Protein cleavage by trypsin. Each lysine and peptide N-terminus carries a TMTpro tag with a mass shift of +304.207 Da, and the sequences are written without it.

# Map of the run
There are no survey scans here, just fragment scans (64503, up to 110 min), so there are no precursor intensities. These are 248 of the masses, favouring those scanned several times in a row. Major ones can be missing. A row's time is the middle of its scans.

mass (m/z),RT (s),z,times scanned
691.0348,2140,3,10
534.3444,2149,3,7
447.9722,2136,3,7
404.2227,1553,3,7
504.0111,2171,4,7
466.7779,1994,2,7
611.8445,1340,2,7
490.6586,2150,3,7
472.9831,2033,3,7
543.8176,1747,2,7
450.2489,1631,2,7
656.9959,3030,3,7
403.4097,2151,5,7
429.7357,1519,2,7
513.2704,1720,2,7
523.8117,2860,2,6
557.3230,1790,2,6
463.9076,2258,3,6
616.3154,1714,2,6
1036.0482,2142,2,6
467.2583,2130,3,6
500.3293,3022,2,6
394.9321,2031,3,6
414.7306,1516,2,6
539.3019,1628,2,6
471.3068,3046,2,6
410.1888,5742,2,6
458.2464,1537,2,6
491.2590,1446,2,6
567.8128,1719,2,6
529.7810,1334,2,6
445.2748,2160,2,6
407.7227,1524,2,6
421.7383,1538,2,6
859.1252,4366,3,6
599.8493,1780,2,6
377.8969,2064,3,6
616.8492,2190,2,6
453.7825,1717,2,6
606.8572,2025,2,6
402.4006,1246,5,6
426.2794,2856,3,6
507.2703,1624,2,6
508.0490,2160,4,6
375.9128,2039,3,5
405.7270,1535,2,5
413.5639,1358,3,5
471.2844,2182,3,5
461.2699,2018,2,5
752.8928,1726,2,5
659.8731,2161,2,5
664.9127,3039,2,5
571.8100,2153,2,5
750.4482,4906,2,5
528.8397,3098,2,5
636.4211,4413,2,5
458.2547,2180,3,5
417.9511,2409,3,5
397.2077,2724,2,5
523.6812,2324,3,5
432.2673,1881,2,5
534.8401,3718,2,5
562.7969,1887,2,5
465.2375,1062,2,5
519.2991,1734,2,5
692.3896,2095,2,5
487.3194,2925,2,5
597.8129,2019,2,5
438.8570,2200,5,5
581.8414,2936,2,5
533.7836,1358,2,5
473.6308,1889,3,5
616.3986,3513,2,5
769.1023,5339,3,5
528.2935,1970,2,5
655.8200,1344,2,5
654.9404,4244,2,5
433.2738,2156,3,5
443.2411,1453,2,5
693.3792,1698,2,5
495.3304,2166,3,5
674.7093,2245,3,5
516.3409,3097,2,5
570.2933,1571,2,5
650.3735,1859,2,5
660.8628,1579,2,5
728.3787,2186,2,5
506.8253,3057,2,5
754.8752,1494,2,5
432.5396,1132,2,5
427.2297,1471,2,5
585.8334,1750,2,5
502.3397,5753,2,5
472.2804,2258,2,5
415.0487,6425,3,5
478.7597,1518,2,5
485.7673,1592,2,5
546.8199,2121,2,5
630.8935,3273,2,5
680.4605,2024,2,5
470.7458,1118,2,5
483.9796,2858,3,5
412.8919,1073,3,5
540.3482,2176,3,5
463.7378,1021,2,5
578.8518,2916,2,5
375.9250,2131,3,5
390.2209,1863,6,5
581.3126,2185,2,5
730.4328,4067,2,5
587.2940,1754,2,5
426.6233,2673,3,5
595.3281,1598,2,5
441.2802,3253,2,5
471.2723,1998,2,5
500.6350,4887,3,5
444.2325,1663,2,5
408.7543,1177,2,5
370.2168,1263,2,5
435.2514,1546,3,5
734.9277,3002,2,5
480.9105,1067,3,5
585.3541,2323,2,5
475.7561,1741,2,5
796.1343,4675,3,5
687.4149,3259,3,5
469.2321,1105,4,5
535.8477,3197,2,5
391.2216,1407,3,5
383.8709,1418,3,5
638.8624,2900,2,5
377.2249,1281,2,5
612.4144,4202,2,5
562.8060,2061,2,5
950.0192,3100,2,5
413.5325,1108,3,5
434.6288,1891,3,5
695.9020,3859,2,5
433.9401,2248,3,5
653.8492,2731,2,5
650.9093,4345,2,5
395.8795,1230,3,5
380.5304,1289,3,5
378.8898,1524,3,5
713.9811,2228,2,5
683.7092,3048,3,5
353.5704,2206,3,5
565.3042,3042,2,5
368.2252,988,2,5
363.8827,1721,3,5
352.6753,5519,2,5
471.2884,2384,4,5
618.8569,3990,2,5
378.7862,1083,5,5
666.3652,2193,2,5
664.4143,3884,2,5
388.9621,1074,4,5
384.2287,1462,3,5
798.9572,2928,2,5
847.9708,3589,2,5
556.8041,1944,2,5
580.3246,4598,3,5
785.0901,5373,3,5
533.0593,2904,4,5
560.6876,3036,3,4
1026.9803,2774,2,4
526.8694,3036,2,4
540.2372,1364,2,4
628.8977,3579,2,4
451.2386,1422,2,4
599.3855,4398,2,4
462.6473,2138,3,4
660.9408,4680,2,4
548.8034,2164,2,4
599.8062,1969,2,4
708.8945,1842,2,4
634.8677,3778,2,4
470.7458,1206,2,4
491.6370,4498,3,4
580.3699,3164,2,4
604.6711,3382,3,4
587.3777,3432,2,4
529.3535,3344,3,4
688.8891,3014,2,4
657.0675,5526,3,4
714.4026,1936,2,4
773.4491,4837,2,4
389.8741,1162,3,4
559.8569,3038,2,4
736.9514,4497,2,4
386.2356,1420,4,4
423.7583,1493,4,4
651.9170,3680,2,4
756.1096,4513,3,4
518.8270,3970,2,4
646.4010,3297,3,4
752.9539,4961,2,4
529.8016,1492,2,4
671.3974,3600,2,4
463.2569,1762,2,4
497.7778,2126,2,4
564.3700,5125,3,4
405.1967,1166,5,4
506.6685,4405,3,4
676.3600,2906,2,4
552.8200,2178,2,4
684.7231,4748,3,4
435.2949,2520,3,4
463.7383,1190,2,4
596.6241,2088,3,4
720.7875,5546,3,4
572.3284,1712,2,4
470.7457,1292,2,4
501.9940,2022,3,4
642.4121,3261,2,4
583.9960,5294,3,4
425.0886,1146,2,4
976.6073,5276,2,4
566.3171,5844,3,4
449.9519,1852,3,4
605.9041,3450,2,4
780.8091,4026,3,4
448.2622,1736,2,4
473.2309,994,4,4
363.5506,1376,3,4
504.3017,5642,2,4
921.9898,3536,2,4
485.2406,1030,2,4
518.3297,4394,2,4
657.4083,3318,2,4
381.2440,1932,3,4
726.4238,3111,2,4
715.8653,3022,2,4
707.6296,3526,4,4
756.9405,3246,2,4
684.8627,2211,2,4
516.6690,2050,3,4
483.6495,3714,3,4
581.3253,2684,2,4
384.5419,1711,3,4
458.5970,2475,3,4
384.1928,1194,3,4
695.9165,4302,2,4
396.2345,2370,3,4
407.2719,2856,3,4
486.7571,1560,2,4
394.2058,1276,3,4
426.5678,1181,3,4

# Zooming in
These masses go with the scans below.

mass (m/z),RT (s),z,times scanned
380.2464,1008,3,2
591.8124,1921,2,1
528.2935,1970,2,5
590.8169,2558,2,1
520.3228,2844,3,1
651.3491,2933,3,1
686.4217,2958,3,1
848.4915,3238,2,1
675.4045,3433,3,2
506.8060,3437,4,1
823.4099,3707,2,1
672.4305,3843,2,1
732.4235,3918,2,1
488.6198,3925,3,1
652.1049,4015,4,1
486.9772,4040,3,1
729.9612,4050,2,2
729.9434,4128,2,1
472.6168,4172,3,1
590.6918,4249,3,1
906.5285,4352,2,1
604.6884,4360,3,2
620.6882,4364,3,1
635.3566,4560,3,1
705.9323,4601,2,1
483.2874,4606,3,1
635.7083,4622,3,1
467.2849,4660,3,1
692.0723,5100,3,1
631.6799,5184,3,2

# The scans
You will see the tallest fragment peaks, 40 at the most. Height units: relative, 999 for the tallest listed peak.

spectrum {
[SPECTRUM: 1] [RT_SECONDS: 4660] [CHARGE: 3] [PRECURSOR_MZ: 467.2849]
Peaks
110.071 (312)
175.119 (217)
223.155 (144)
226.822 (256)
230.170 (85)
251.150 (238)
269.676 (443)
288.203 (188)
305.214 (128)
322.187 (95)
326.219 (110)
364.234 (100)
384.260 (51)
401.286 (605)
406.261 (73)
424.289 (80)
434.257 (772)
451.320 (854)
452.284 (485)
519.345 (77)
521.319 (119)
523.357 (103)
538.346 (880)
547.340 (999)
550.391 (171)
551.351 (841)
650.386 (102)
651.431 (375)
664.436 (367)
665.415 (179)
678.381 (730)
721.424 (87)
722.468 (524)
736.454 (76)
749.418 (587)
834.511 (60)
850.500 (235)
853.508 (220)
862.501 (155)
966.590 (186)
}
Possible sequences: {"ELMALHLLR": 0.99}
Ion assignments: 175.119 -> y1; 288.203 -> y2; 401.286 -> y3; 538.346 -> y4; 269.676 -> y4++; 651.431 -> y5; 326.219 -> y5++; 722.468 -> y6; 853.508 -> y7; 966.590 -> y8; 434.257 -> b1; 547.340 -> b2; 678.381 -> b3; 749.418 -> b4; 862.501 -> b5; 384.260 -> y3-NH3; 521.319 -> y4-NH3; 406.261 -> a1; 519.345 -> a2; 650.386 -> a3; 721.424 -> a4; 834.511 -> a5; 223.155 -> int(LH-CO); 251.150 -> int(LH); 322.187 -> int(ALH); 364.234 -> int(LHL); 110.071 -> H immonium; 305.214 -> tag ion

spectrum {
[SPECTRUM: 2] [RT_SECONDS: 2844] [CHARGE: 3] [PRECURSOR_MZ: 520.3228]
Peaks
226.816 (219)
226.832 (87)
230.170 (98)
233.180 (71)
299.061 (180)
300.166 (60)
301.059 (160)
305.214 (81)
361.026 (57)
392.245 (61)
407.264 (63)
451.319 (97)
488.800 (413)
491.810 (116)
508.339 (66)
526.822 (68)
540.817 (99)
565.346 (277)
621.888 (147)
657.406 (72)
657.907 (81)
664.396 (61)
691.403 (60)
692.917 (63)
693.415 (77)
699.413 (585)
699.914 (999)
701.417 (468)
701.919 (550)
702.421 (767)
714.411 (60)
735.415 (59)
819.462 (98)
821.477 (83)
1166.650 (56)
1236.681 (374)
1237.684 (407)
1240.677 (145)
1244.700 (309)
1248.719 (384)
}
Possible sequences: {"SKGTFIAAR": 0.90}
Ion assignments: 735.415 -> y7; 392.245 -> b1; 491.810 -> b4++; 565.346 -> b5++; 621.888 -> b6++; 657.406 -> b7++; 300.166 -> y3-NH3; 305.214 -> tag ion; 657.907 -> b7++ isotope

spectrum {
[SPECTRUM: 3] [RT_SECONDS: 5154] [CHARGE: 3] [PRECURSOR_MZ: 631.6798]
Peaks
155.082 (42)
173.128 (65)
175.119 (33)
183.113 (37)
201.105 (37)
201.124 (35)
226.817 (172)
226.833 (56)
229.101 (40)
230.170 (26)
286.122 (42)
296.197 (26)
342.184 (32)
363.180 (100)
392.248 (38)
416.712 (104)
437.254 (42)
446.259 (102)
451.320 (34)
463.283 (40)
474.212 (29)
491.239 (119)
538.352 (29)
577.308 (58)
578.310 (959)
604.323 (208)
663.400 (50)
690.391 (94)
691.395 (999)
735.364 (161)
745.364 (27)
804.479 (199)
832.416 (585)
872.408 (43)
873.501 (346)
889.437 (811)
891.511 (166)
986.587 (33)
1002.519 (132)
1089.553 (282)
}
Possible sequences: {"SADLISIGPMLQGMR": 0.99}
Ion assignments: 175.119 -> y1; 363.180 -> y3; 491.239 -> y4; 604.323 -> y5; 735.364 -> y6; 832.416 -> y7; 416.712 -> y7++; 889.437 -> y8; 1002.519 -> y9; 1089.553 -> y10; 392.248 -> b1; 463.283 -> b2; 578.310 -> b3; 691.395 -> b4; 804.479 -> b5; 891.511 -> b6; 474.212 -> y4-NH3; 872.408 -> y8-NH3; 873.501 -> b6-H2O; 986.587 -> b7-H2O; 663.400 -> a4; 155.082 -> int(GP); 173.128 -> int(IS-CO); 183.113 -> int(IS-H2O); 201.105 -> int(PM-CO); 201.124 -> int(IS); 229.101 -> int(PM); 286.122 -> int(GPM); 342.184 -> int(PML)

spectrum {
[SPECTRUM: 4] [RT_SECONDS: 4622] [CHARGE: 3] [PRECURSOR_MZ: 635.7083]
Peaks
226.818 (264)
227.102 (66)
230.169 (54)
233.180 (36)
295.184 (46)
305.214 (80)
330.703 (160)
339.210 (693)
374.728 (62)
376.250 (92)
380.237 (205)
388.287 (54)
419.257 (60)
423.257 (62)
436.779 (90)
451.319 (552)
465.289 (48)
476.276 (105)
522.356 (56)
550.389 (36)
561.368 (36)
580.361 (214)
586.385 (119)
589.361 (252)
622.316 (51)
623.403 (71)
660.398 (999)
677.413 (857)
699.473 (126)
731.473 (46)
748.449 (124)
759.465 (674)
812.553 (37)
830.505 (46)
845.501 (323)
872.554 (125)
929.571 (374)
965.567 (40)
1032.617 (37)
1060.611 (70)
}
Possible sequences: {"NGLAVLGMPAPEK": 0.99}
Ion assignments: 451.319 -> y1; 580.361 -> y2; 677.413 -> y3; 339.210 -> y3++; 748.449 -> y4; 374.728 -> y4++; 845.501 -> y5; 423.257 -> y5++; 419.257 -> b1; 476.276 -> b2; 589.361 -> b3; 660.398 -> b4; 759.465 -> b5; 872.554 -> b6; 929.571 -> b7; 1060.611 -> b8; 561.368 -> a3; 731.473 -> a5; 1032.617 -> a8; 227.102 -> int(PE); 305.214 -> tag ion

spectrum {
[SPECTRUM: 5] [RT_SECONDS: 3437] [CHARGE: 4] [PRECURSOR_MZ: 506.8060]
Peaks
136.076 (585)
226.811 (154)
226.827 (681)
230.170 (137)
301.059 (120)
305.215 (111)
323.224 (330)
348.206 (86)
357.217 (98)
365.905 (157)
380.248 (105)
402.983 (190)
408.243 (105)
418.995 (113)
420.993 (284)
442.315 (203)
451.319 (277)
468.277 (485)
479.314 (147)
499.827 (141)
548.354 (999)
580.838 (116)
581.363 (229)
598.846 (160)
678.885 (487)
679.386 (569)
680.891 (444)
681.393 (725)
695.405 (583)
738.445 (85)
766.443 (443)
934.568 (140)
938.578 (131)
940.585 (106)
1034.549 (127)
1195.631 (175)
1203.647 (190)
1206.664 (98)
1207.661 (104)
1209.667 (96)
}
Possible sequences: {"YLNAYPDKK": 0.99}
Ion assignments: 451.319 -> y1; 442.315 -> y2++; 499.827 -> y3++; 548.354 -> y4++; 365.905 -> y4+++; 468.277 -> b1; 581.363 -> b2; 695.405 -> b3; 766.443 -> b4; 738.445 -> a4; 136.076 -> Y immonium; 305.215 -> tag ion

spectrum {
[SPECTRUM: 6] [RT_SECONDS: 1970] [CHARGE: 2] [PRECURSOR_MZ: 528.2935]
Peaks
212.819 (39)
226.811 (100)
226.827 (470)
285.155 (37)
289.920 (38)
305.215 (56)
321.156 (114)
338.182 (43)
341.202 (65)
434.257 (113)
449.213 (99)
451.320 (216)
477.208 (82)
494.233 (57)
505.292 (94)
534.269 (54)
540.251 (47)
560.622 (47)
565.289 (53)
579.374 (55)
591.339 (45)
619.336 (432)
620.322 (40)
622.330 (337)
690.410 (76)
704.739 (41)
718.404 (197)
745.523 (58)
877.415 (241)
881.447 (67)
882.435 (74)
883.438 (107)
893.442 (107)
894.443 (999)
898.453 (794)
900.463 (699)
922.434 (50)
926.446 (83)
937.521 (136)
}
Possible sequences: unidentified

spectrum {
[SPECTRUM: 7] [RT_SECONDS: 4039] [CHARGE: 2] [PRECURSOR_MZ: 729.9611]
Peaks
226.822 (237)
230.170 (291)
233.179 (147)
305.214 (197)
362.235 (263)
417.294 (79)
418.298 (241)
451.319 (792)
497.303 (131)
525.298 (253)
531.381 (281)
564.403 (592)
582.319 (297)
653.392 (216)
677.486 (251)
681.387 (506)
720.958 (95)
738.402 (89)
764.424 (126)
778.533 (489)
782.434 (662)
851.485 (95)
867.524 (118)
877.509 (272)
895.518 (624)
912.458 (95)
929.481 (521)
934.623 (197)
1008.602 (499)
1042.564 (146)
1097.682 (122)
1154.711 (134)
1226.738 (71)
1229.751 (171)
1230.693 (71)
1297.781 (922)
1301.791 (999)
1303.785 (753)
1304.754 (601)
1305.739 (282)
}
Possible sequences: {"GYGVTIIK": 0.99}
Ion assignments: 451.319 -> y1; 564.403 -> y2; 677.486 -> y3; 778.533 -> y4; 934.623 -> y6; 1097.682 -> y7; 362.235 -> b1; 525.298 -> b2; 582.319 -> b3; 681.387 -> b4; 782.434 -> b5; 895.518 -> b6; 1008.602 -> b7; 764.424 -> b5-H2O; 877.509 -> b6-H2O; 497.303 -> a2; 653.392 -> a4; 867.524 -> a6; 720.958 -> precursor-H2O++; 305.214 -> tag ion

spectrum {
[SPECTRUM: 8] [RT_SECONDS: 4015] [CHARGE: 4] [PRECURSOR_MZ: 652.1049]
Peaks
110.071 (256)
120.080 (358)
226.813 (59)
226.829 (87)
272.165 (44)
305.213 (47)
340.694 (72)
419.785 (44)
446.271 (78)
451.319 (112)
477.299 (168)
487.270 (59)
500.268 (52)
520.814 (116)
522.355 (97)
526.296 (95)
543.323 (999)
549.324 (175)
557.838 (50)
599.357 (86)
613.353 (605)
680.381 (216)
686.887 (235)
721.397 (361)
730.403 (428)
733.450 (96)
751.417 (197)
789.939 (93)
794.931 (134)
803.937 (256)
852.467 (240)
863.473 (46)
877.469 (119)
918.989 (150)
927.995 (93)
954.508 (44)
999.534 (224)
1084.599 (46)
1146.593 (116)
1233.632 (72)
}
Possible sequences: {"TKDSGQFSFFTAHPGITR": 0.99}
Ion assignments: 446.271 -> y4; 543.323 -> y5; 272.165 -> y5++; 680.381 -> y6; 340.694 -> y6++; 751.417 -> y7; 852.467 -> y8; 999.534 -> y9; 500.268 -> y9++; 1146.593 -> y10; 1233.632 -> y11; 419.785 -> b2++; 477.299 -> b3++; 520.814 -> b4++; 549.324 -> b5++; 613.353 -> b6++; 686.887 -> b7++; 730.403 -> b8++; 803.937 -> b9++; 877.469 -> b10++; 927.995 -> b11++; 526.296 -> y5-NH3; 721.397 -> b8-H2O++; 794.931 -> b9-H2O++; 918.989 -> b11-H2O++; 954.508 -> b12-H2O++; 110.071 -> H immonium; 120.080 -> F immonium; 305.213 -> tag ion

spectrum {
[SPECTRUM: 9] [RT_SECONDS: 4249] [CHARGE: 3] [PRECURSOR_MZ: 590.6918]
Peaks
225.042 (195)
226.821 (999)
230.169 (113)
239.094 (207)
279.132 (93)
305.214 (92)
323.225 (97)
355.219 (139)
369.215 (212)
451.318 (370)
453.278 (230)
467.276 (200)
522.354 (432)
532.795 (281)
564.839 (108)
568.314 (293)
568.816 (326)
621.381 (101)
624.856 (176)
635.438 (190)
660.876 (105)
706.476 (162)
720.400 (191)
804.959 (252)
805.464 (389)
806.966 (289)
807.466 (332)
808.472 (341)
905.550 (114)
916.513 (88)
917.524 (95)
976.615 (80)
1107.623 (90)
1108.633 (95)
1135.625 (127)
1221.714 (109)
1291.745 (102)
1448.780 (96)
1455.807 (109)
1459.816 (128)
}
Possible sequences: {"RFEPVMALAK": 0.99}
Ion assignments: 451.318 -> y1; 522.354 -> y2; 635.438 -> y3; 706.476 -> y4; 369.215 -> b3++; 467.276 -> b5++; 532.795 -> b6++; 1135.625 -> b7; 568.314 -> b7++; 624.856 -> b8++; 1291.745 -> y9-H2O; 720.400 -> b3-NH3; 916.513 -> b5-NH3; 1107.623 -> a7; 305.214 -> tag ion; 568.816 -> b7++ isotope; 917.524 -> b5-NH3 isotope; 1108.633 -> a7 isotope

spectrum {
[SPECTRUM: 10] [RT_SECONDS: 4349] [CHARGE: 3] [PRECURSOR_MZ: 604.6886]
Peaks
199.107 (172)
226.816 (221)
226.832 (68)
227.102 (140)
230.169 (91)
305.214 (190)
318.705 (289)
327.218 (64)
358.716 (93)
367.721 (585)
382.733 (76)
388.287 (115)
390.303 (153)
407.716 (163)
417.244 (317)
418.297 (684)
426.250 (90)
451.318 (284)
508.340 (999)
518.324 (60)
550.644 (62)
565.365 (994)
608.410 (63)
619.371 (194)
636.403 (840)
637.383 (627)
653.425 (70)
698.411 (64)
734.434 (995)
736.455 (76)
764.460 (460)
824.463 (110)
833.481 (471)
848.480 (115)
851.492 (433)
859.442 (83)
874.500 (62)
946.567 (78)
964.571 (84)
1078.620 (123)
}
Possible sequences: {"IFAQSLNPEGK": 0.99}
Ion assignments: 451.318 -> y1; 508.340 -> y2; 637.383 -> y3; 734.434 -> y4; 367.721 -> y4++; 848.480 -> y5; 418.297 -> b1; 565.365 -> b2; 636.403 -> b3; 764.460 -> b4; 851.492 -> b5; 964.571 -> b6; 1078.620 -> b7; 619.371 -> y3-H2O; 358.716 -> y4-H2O++; 833.481 -> b5-H2O; 946.567 -> b6-H2O; 390.303 -> a1; 608.410 -> a3; 199.107 -> int(PE-CO); 227.102 -> int(PE); 305.214 -> tag ion

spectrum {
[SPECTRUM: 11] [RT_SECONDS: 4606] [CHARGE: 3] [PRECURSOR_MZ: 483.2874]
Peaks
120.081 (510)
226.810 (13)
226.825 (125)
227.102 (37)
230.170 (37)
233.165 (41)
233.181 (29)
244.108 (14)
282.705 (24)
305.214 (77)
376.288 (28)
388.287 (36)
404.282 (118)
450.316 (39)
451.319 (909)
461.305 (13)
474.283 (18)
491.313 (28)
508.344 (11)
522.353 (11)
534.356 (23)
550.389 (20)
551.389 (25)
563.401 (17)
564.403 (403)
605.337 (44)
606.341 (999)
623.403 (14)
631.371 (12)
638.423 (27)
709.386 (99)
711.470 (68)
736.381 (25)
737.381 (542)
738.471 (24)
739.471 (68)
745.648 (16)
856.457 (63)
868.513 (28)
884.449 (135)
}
Possible sequences: {"VSDMFLK": 0.98}
Ion assignments: 451.319 -> y1; 564.403 -> y2; 282.705 -> y2++; 711.470 -> y3; 404.282 -> b1; 491.313 -> b2; 606.341 -> b3; 737.381 -> b4; 884.449 -> b5; 376.288 -> a1; 709.386 -> a4; 856.457 -> a5; 120.081 -> F immonium; 305.214 -> tag ion

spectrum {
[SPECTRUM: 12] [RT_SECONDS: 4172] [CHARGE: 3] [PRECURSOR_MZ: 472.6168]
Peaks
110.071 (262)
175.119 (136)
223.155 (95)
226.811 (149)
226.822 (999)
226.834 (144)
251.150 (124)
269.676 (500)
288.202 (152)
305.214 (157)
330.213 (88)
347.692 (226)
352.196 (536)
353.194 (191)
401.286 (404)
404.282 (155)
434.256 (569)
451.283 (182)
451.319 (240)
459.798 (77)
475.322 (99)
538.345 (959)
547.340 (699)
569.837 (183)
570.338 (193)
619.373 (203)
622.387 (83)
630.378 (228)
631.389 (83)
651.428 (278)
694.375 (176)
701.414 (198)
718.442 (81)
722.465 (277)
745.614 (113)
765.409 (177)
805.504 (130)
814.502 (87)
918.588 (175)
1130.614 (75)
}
Against scan 1, this peptide measures about 16.00 Da heavier. The peaks in common include scan 1's b2, y1, y2, y3, y4, y4++, y5 and y6. Shifted by that mass: scan 1's b3 to 694.375, b4 to 765.409.
Possible sequences: {"ELM(+15.99)ALHLLR": 0.99}
Ion assignments: 175.119 -> y1; 288.202 -> y2; 401.286 -> y3; 538.345 -> y4; 269.676 -> y4++; 651.428 -> y5; 722.465 -> y6; 434.256 -> b1; 547.340 -> b2; 694.375 -> b3; 765.409 -> b4; 805.504 -> y7-CH4SO; 918.588 -> y8-CH4SO; 630.378 -> b3-CH4SO; 701.414 -> b4-CH4SO; 814.502 -> b5-CH4SO; 451.283 -> precursor-CH4SO+++; 223.155 -> int(LH-CO); 251.150 -> int(LH); 110.071 -> H immonium; 305.214 -> tag ion

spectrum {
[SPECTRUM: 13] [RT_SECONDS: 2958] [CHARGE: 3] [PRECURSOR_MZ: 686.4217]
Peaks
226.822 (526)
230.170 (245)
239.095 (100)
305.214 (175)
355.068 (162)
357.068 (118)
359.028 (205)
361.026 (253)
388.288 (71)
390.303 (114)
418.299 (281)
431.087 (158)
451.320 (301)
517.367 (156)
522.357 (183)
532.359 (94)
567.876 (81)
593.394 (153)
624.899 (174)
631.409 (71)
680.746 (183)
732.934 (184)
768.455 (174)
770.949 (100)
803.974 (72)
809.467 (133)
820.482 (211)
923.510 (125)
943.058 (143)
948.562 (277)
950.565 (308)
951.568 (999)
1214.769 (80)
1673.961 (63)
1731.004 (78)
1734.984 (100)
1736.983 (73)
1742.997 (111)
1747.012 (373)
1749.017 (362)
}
Possible sequences: {"IVNKANSEAAK": 0.99}
Ion assignments: 451.320 -> y1; 522.357 -> y2; 593.394 -> y3; 809.467 -> y5; 923.510 -> y6; 770.949 -> y9++; 820.482 -> y10++; 418.299 -> b1; 517.367 -> b2; 631.409 -> b3; 532.359 -> b4++; 567.876 -> b5++; 624.899 -> b6++; 732.934 -> b8++; 768.455 -> b9++; 803.974 -> b10++; 390.303 -> a1; 680.746 -> precursor-NH3+++; 305.214 -> tag ion

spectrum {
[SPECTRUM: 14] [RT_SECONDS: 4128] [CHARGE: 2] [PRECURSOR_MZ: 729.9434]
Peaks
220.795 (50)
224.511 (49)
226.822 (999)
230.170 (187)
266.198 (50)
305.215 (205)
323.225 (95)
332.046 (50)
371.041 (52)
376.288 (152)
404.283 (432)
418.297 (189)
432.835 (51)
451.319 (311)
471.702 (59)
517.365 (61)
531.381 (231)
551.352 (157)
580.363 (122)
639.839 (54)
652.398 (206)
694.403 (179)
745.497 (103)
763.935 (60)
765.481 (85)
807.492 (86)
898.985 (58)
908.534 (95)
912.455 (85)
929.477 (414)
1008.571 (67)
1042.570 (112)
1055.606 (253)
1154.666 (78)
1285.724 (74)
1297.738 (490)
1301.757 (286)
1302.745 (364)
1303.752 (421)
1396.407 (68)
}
Possible sequences: {"VFTLNEK": 0.99}
Ion assignments: 451.319 -> y1; 580.363 -> y2; 694.403 -> y3; 807.492 -> y4; 908.534 -> y5; 1055.606 -> y6; 404.283 -> b1; 551.352 -> b2; 652.398 -> b3; 765.481 -> b4; 1008.571 -> b6; 376.288 -> a1; 305.215 -> tag ion

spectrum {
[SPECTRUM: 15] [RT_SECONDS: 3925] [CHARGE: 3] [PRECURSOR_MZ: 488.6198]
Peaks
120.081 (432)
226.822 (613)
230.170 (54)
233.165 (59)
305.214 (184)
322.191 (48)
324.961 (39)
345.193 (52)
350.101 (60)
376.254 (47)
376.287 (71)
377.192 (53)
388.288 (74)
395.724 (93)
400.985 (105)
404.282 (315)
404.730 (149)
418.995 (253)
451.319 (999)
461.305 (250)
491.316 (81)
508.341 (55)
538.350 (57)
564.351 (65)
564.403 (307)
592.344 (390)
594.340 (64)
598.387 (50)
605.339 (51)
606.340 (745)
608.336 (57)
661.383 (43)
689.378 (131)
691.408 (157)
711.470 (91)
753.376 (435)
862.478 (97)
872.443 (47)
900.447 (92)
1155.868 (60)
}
Compared with scan 11, this peptide measures about 16.00 Da heavier. Shared peaks include scan 11's b1, b2, b3, y1, y2 and y3. Moved by the same mass: scan 11's b4 to 753.376, b5 to 900.447.
Possible sequences: {"VSDM(+15.99)FLK": 0.99}
Ion assignments: 451.319 -> y1; 564.403 -> y2; 711.470 -> y3; 404.282 -> b1; 491.316 -> b2; 606.340 -> b3; 753.376 -> b4; 900.447 -> b5; 689.378 -> b4-CH4SO; 376.287 -> a1; 872.443 -> a5; 350.101 -> int(SDM(+15.99)); 120.081 -> F immonium; 305.214 -> tag ion

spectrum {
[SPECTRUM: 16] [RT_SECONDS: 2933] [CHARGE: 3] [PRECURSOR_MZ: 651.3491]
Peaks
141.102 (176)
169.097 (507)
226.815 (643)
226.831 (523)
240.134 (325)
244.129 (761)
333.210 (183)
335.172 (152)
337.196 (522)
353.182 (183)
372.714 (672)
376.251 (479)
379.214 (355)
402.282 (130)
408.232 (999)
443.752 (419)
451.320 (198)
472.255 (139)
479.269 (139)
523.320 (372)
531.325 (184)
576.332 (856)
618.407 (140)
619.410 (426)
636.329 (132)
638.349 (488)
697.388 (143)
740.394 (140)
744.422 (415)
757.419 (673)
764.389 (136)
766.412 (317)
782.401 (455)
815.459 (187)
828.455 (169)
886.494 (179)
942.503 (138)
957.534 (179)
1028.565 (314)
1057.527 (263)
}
Possible sequences: {"EAAPAAAAAPAAPATTAPAG": 0.90}
Ion assignments: 244.129 -> y3; 576.332 -> b3; 744.422 -> b5; 815.459 -> b6; 886.494 -> b7; 957.534 -> b8; 1028.565 -> b9; 240.134 -> int(AAP)

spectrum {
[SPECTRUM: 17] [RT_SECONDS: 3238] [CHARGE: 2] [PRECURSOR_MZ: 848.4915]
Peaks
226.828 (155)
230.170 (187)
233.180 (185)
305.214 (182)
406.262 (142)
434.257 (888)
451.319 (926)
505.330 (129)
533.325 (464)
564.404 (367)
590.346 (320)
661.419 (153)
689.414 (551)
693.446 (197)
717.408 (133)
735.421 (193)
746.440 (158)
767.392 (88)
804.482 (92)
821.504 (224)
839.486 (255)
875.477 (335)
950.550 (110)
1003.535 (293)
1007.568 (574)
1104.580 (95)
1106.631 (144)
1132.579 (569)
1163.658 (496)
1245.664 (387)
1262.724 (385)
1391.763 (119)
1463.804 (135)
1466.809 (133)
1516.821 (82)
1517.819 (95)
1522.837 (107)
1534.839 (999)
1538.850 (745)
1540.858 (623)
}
Possible sequences: {"EVGVGEQEIK": 0.99}
Ion assignments: 451.319 -> y1; 564.404 -> y2; 693.446 -> y3; 821.504 -> y4; 950.550 -> y5; 1007.568 -> y6; 1106.631 -> y7; 1163.658 -> y8; 1262.724 -> y9; 434.257 -> b1; 533.325 -> b2; 590.346 -> b3; 689.414 -> b4; 746.440 -> b5; 875.477 -> b6; 1003.535 -> b7; 1132.579 -> b8; 1245.664 -> b9; 804.482 -> y4-NH3; 406.262 -> a1; 505.330 -> a2; 661.419 -> a4; 1104.580 -> a8; 839.486 -> precursor-H2O++; 305.214 -> tag ion

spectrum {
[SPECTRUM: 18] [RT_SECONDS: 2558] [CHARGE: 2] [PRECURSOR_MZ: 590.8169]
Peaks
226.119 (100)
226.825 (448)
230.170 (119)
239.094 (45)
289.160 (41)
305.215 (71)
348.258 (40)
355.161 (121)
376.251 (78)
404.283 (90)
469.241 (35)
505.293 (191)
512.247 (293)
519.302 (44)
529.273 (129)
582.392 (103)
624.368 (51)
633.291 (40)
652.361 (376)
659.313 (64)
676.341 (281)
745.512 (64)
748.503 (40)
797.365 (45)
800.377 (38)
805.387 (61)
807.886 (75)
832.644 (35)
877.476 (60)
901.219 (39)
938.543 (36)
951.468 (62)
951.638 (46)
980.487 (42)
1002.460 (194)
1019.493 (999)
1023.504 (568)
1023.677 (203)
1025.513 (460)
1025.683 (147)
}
Possible sequences: {"AEFPQER": 0.65}
Ion assignments: 529.273 -> y4; 676.341 -> y5; 805.387 -> y6; 376.251 -> b1; 505.293 -> b2; 652.361 -> b3; 877.476 -> b5; 512.247 -> y4-NH3; 659.313 -> y5-NH3; 348.258 -> a1; 624.368 -> a3; 355.161 -> int(PQE); 305.215 -> tag ion

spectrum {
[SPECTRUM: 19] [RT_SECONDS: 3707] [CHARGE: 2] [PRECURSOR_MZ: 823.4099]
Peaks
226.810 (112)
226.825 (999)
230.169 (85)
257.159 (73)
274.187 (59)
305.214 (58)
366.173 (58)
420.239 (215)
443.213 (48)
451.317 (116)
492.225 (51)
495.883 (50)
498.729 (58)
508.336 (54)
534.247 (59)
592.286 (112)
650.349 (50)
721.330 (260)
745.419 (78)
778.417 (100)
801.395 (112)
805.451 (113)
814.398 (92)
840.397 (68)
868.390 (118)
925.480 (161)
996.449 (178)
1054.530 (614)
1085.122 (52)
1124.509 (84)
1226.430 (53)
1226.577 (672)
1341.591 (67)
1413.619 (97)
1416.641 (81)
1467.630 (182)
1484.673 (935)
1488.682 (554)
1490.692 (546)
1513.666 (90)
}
Possible sequences: {"DGDEFQAGFTVR": 0.99}
Ion assignments: 274.187 -> y2; 650.349 -> y6; 778.417 -> y7; 925.480 -> y8; 1054.530 -> y9; 1226.577 -> y11; 420.239 -> b1; 592.286 -> b3; 721.330 -> b4; 868.390 -> b5; 996.449 -> b6; 1124.509 -> b8; 257.159 -> y2-NH3; 840.397 -> a5; 814.398 -> precursor-H2O++; 305.214 -> tag ion

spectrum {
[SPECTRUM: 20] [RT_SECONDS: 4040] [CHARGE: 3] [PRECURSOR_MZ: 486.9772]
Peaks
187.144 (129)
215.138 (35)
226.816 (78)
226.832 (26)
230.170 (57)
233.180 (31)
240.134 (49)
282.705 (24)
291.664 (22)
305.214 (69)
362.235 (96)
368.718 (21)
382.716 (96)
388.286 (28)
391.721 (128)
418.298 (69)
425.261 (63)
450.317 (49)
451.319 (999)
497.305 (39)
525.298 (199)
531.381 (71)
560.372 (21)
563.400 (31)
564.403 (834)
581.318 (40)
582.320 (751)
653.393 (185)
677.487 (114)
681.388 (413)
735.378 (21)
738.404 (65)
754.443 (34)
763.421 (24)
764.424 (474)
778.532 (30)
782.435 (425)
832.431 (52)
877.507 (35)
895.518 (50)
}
The same neutral mass as scan 7, in a different charge state and at about the same time. Shared peaks include scan 7's b3, b4, b5, b6, y1, y2, y3 and y4.
Possible sequences: {"GYGVTIIK": 0.99}
Ion assignments: 451.319 -> y1; 564.403 -> y2; 282.705 -> y2++; 677.487 -> y3; 778.532 -> y4; 362.235 -> b1; 525.298 -> b2; 582.320 -> b3; 681.388 -> b4; 782.435 -> b5; 895.518 -> b6; 764.424 -> b5-H2O; 877.507 -> b6-H2O; 497.305 -> a2; 653.393 -> a4; 754.443 -> a5; 187.144 -> int(TI-CO); 215.138 -> int(TI); 305.214 -> tag ion

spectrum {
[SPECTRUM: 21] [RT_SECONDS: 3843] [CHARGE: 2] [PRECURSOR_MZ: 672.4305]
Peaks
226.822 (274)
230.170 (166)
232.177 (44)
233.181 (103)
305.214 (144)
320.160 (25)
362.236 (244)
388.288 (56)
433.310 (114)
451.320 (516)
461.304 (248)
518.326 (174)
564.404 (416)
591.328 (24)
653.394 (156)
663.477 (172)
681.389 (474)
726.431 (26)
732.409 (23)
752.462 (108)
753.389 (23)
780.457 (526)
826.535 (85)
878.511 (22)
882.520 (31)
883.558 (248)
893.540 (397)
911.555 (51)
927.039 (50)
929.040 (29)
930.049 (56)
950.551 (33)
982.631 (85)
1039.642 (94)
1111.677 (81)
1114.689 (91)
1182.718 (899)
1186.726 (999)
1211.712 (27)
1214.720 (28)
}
Possible sequences: {"GVGYVLK": 0.99}
Ion assignments: 451.320 -> y1; 564.404 -> y2; 663.477 -> y3; 826.535 -> y4; 883.558 -> y5; 982.631 -> y6; 362.236 -> b1; 461.304 -> b2; 518.326 -> b3; 681.389 -> b4; 780.457 -> b5; 893.540 -> b6; 433.310 -> a2; 653.394 -> a4; 752.462 -> a5; 320.160 -> int(VGY); 305.214 -> tag ion

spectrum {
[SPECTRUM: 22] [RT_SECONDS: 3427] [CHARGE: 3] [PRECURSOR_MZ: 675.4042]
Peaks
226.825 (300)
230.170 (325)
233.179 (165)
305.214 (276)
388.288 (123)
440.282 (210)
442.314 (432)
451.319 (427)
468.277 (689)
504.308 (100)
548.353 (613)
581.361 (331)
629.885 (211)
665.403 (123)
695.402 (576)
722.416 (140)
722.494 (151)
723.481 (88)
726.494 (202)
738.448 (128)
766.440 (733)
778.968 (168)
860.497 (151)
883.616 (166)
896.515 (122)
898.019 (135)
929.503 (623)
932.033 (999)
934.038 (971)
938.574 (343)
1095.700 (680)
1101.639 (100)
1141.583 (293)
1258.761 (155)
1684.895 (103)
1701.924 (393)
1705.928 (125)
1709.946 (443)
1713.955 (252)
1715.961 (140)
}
Same neutral mass as scan 5, in a different charge state and at about the same time. The peaks in common include scan 5's b1, b2, b3, b4, y1, y2++ and y4++.
Possible sequences: {"YLNAYPDKK": 0.99}
Ion assignments: 451.319 -> y1; 883.616 -> y2; 442.314 -> y2++; 1095.700 -> y4; 548.353 -> y4++; 1258.761 -> y5; 629.885 -> y5++; 665.403 -> y6++; 778.968 -> y8++; 468.277 -> b1; 581.361 -> b2; 695.402 -> b3; 766.440 -> b4; 929.503 -> b5; 1141.583 -> b7; 440.282 -> a1; 738.448 -> a4; 305.214 -> tag ion

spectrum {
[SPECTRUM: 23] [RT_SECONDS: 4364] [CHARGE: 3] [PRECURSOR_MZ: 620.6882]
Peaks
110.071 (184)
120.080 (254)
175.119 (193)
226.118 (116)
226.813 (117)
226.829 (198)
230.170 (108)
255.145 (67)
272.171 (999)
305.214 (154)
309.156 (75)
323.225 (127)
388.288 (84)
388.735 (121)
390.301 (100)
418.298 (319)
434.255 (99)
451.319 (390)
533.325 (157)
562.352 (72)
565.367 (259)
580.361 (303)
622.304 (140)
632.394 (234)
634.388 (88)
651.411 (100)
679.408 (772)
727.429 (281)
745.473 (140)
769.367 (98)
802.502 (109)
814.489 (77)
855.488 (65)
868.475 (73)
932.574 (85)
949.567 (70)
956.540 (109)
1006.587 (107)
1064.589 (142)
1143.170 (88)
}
Possible sequences: {"IFNPQTQFEK": 0.99}
Ion assignments: 451.319 -> y1; 580.361 -> y2; 727.429 -> y3; 855.488 -> y4; 956.540 -> y5; 418.298 -> b1; 565.367 -> b2; 679.408 -> b3; 562.352 -> y2-H2O; 390.301 -> a1; 651.411 -> a3; 226.118 -> int(PQ); 120.080 -> F immonium; 305.214 -> tag ion

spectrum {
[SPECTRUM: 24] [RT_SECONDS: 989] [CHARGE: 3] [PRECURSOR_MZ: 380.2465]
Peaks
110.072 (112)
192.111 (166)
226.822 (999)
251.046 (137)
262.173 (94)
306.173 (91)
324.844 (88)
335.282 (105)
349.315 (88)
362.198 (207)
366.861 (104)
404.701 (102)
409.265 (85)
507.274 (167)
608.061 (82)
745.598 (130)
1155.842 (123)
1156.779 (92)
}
Possible sequences: unassigned

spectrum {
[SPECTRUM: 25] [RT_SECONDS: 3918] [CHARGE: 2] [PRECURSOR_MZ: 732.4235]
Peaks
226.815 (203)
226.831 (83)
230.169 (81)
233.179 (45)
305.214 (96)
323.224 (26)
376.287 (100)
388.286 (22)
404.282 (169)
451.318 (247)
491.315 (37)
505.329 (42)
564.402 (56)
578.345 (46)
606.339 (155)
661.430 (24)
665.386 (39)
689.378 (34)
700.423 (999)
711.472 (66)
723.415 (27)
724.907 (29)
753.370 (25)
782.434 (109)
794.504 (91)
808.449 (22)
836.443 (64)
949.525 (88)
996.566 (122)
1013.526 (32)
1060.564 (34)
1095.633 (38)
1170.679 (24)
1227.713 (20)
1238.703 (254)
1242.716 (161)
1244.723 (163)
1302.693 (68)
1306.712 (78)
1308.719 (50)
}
Same neutral mass as scan 15, at another charge and at about the same time. The peaks in common include scan 15's b1, b2, b3, b4, y1, y2 and y3.
Possible sequences: {"VSDM(+15.99)FLK": 0.99}
Ion assignments: 451.318 -> y1; 564.402 -> y2; 711.472 -> y3; 1060.564 -> y6; 404.282 -> b1; 491.315 -> b2; 606.339 -> b3; 753.370 -> b4; 1013.526 -> b6; 794.504 -> y4-CH4SO; 996.566 -> y6-CH4SO; 689.378 -> b4-CH4SO; 836.443 -> b5-CH4SO; 949.525 -> b6-CH4SO; 376.287 -> a1; 578.345 -> a3; 700.423 -> precursor-CH4SO++; 723.415 -> precursor-H2O++; 305.214 -> tag ion

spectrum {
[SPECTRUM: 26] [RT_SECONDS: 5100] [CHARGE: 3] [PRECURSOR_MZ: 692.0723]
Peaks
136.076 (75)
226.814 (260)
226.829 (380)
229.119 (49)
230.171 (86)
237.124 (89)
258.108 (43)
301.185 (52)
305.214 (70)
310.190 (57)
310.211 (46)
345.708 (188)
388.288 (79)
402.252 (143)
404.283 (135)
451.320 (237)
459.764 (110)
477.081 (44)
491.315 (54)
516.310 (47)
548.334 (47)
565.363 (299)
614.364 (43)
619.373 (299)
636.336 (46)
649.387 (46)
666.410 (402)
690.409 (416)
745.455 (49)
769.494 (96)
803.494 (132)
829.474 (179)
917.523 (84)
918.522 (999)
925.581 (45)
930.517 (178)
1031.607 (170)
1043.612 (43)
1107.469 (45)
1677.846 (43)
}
Possible sequences: {"VSQALDILTYTNK": 0.99}
Ion assignments: 451.320 -> y1; 565.363 -> y2; 666.410 -> y3; 829.474 -> y4; 930.517 -> y5; 1043.612 -> y6; 404.283 -> b1; 491.315 -> b2; 619.373 -> b3; 690.409 -> b4; 803.494 -> b5; 918.522 -> b6; 1031.607 -> b7; 548.334 -> y2-NH3; 649.387 -> y3-NH3; 229.119 -> int(LD); 136.076 -> Y immonium; 305.214 -> tag ion

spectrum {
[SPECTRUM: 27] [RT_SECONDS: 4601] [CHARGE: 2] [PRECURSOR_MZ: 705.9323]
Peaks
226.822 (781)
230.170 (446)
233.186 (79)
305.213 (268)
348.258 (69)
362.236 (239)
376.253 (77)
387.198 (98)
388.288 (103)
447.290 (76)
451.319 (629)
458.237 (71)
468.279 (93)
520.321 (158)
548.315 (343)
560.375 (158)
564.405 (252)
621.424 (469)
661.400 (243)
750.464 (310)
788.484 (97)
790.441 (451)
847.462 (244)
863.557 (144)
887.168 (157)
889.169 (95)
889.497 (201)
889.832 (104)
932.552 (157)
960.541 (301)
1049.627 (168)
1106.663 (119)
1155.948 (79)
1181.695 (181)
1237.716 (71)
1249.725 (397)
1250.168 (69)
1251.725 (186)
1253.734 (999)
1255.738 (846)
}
Possible sequences: {"GWLEGIK": 0.99}
Ion assignments: 451.319 -> y1; 564.405 -> y2; 621.424 -> y3; 750.464 -> y4; 863.557 -> y5; 1049.627 -> y6; 362.236 -> b1; 548.315 -> b2; 661.400 -> b3; 790.441 -> b4; 847.462 -> b5; 960.541 -> b6; 520.321 -> a2; 932.552 -> a6; 305.213 -> tag ion

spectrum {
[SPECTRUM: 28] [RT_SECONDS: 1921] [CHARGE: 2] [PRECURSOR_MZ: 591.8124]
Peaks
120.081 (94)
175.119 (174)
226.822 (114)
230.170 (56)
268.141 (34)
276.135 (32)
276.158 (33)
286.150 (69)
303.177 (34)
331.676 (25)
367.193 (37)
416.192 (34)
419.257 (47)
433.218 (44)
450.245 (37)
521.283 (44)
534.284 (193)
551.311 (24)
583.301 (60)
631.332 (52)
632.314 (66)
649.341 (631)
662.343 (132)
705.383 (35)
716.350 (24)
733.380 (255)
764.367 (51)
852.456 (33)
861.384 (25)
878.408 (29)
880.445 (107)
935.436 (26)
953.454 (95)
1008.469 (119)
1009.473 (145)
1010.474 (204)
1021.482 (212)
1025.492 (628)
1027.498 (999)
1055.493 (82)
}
Possible sequences: {"NDQAFQR": 0.99}
Ion assignments: 175.119 -> y1; 303.177 -> y2; 450.245 -> y3; 521.283 -> y4; 649.341 -> y5; 764.367 -> y6; 419.257 -> b1; 534.284 -> b2; 662.343 -> b3; 733.380 -> b4; 880.445 -> b5; 286.150 -> y2-NH3; 433.218 -> y3-NH3; 632.314 -> y5-NH3; 716.350 -> b4-NH3; 705.383 -> a4; 852.456 -> a5; 583.301 -> precursor-NH3++; 276.135 -> int(FQ); 120.081 -> F immonium

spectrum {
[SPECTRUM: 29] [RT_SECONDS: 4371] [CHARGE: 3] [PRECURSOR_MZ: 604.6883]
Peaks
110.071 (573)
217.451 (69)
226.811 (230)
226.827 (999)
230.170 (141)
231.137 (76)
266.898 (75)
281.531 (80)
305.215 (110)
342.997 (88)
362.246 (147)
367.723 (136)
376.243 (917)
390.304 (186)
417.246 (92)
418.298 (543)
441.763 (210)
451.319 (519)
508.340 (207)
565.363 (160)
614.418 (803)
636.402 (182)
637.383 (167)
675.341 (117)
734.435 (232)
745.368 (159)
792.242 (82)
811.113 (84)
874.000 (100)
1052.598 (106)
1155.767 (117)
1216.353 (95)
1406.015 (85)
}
Same precursor as scan 10 and at about the same time. The peaks in common include that scan's b1, b2, b3, y1, y2, y3, y4 and y4++.
Possible sequences: {"IFAQSLNPEGK": 0.99}
Ion assignments: 451.319 -> y1; 508.340 -> y2; 637.383 -> y3; 734.435 -> y4; 367.723 -> y4++; 418.298 -> b1; 565.363 -> b2; 636.402 -> b3; 390.304 -> a1; 305.215 -> tag ion

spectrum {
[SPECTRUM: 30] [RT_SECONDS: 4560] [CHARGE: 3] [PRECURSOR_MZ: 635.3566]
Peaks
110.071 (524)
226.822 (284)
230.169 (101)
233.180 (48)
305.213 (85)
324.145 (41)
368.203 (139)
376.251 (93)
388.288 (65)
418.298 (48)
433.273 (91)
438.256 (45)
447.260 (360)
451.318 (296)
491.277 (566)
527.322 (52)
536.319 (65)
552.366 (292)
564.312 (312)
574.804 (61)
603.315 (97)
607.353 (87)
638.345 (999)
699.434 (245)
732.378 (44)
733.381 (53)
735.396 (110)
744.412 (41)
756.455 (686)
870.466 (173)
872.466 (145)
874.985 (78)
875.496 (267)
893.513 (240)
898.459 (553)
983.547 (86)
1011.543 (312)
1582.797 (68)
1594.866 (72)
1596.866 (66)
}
Possible sequences: {"ADFPYLHGFTK": 0.99}
Ion assignments: 451.318 -> y1; 552.366 -> y2; 699.434 -> y3; 756.455 -> y4; 893.513 -> y5; 447.260 -> y5++; 376.251 -> b1; 491.277 -> b2; 638.345 -> b3; 735.396 -> b4; 898.459 -> b5; 1011.543 -> b6; 574.804 -> b7++; 603.315 -> b8++; 875.496 -> y5-H2O; 438.256 -> y5-H2O++; 870.466 -> a5; 983.547 -> a6; 110.071 -> H immonium; 305.213 -> tag ion

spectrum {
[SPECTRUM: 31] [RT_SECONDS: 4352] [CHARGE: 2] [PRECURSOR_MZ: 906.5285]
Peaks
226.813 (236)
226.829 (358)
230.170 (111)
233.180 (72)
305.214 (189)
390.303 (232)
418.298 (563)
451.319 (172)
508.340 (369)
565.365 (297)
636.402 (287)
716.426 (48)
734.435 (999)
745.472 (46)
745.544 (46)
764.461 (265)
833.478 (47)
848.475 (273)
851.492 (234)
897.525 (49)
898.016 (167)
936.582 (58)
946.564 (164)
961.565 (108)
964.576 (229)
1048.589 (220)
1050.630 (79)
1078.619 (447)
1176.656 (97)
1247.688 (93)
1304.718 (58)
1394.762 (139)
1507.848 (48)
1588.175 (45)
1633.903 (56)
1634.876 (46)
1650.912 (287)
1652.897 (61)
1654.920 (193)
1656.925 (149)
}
The same neutral mass as scan 29, in a different charge state and at about the same time. Recurring here: scan 29's b1, b2, b3, y1, y2 and y4.
Possible sequences: {"IFAQSLNPEGK": 0.99}
Ion assignments: 451.319 -> y1; 508.340 -> y2; 734.435 -> y4; 848.475 -> y5; 961.565 -> y6; 1048.589 -> y7; 1176.656 -> y8; 1247.688 -> y9; 1394.762 -> y10; 418.298 -> b1; 565.365 -> b2; 636.402 -> b3; 764.461 -> b4; 851.492 -> b5; 964.576 -> b6; 1078.619 -> b7; 1304.718 -> b9; 716.426 -> y4-H2O; 833.478 -> b5-H2O; 946.564 -> b6-H2O; 390.303 -> a1; 936.582 -> a6; 1050.630 -> a7; 897.525 -> precursor-H2O++; 898.016 -> precursor-NH3++; 305.214 -> tag ion

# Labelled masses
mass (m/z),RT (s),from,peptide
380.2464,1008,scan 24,unassigned
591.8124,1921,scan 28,NDQAFQR
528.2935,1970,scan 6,unassigned
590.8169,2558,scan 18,AEFPQER (uncertain)
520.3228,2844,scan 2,SKGTFIAAR
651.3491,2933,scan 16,EAAPAAAAAPAAPATTAPAG
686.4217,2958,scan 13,IVNKANSEAAK
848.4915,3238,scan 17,EVGVGEQEIK
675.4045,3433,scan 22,YLNAYPDKK
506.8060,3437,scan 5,YLNAYPDKK
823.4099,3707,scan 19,DGDEFQAGFTVR
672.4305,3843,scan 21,GVGYVLK
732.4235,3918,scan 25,VSDM(+15.99)FLK
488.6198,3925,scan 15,VSDM(+15.99)FLK
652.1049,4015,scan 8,TKDSGQFSFFTAHPGITR
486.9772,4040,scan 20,GYGVTIIK
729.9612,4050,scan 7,GYGVTIIK
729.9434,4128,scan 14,VFTLNEK
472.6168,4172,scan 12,ELM(+15.99)ALHLLR
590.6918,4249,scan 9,RFEPVMALAK
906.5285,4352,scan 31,IFAQSLNPEGK
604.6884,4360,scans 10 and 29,IFAQSLNPEGK
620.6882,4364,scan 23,IFNPQTQFEK
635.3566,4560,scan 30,ADFPYLHGFTK
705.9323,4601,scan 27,GWLEGIK
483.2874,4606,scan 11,VSDMFLK
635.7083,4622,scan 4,NGLAVLGMPAPEK
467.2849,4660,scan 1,ELMALHLLR
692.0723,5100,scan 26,VSQALDILTYTNK
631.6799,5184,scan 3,SADLISIGPMLQGMR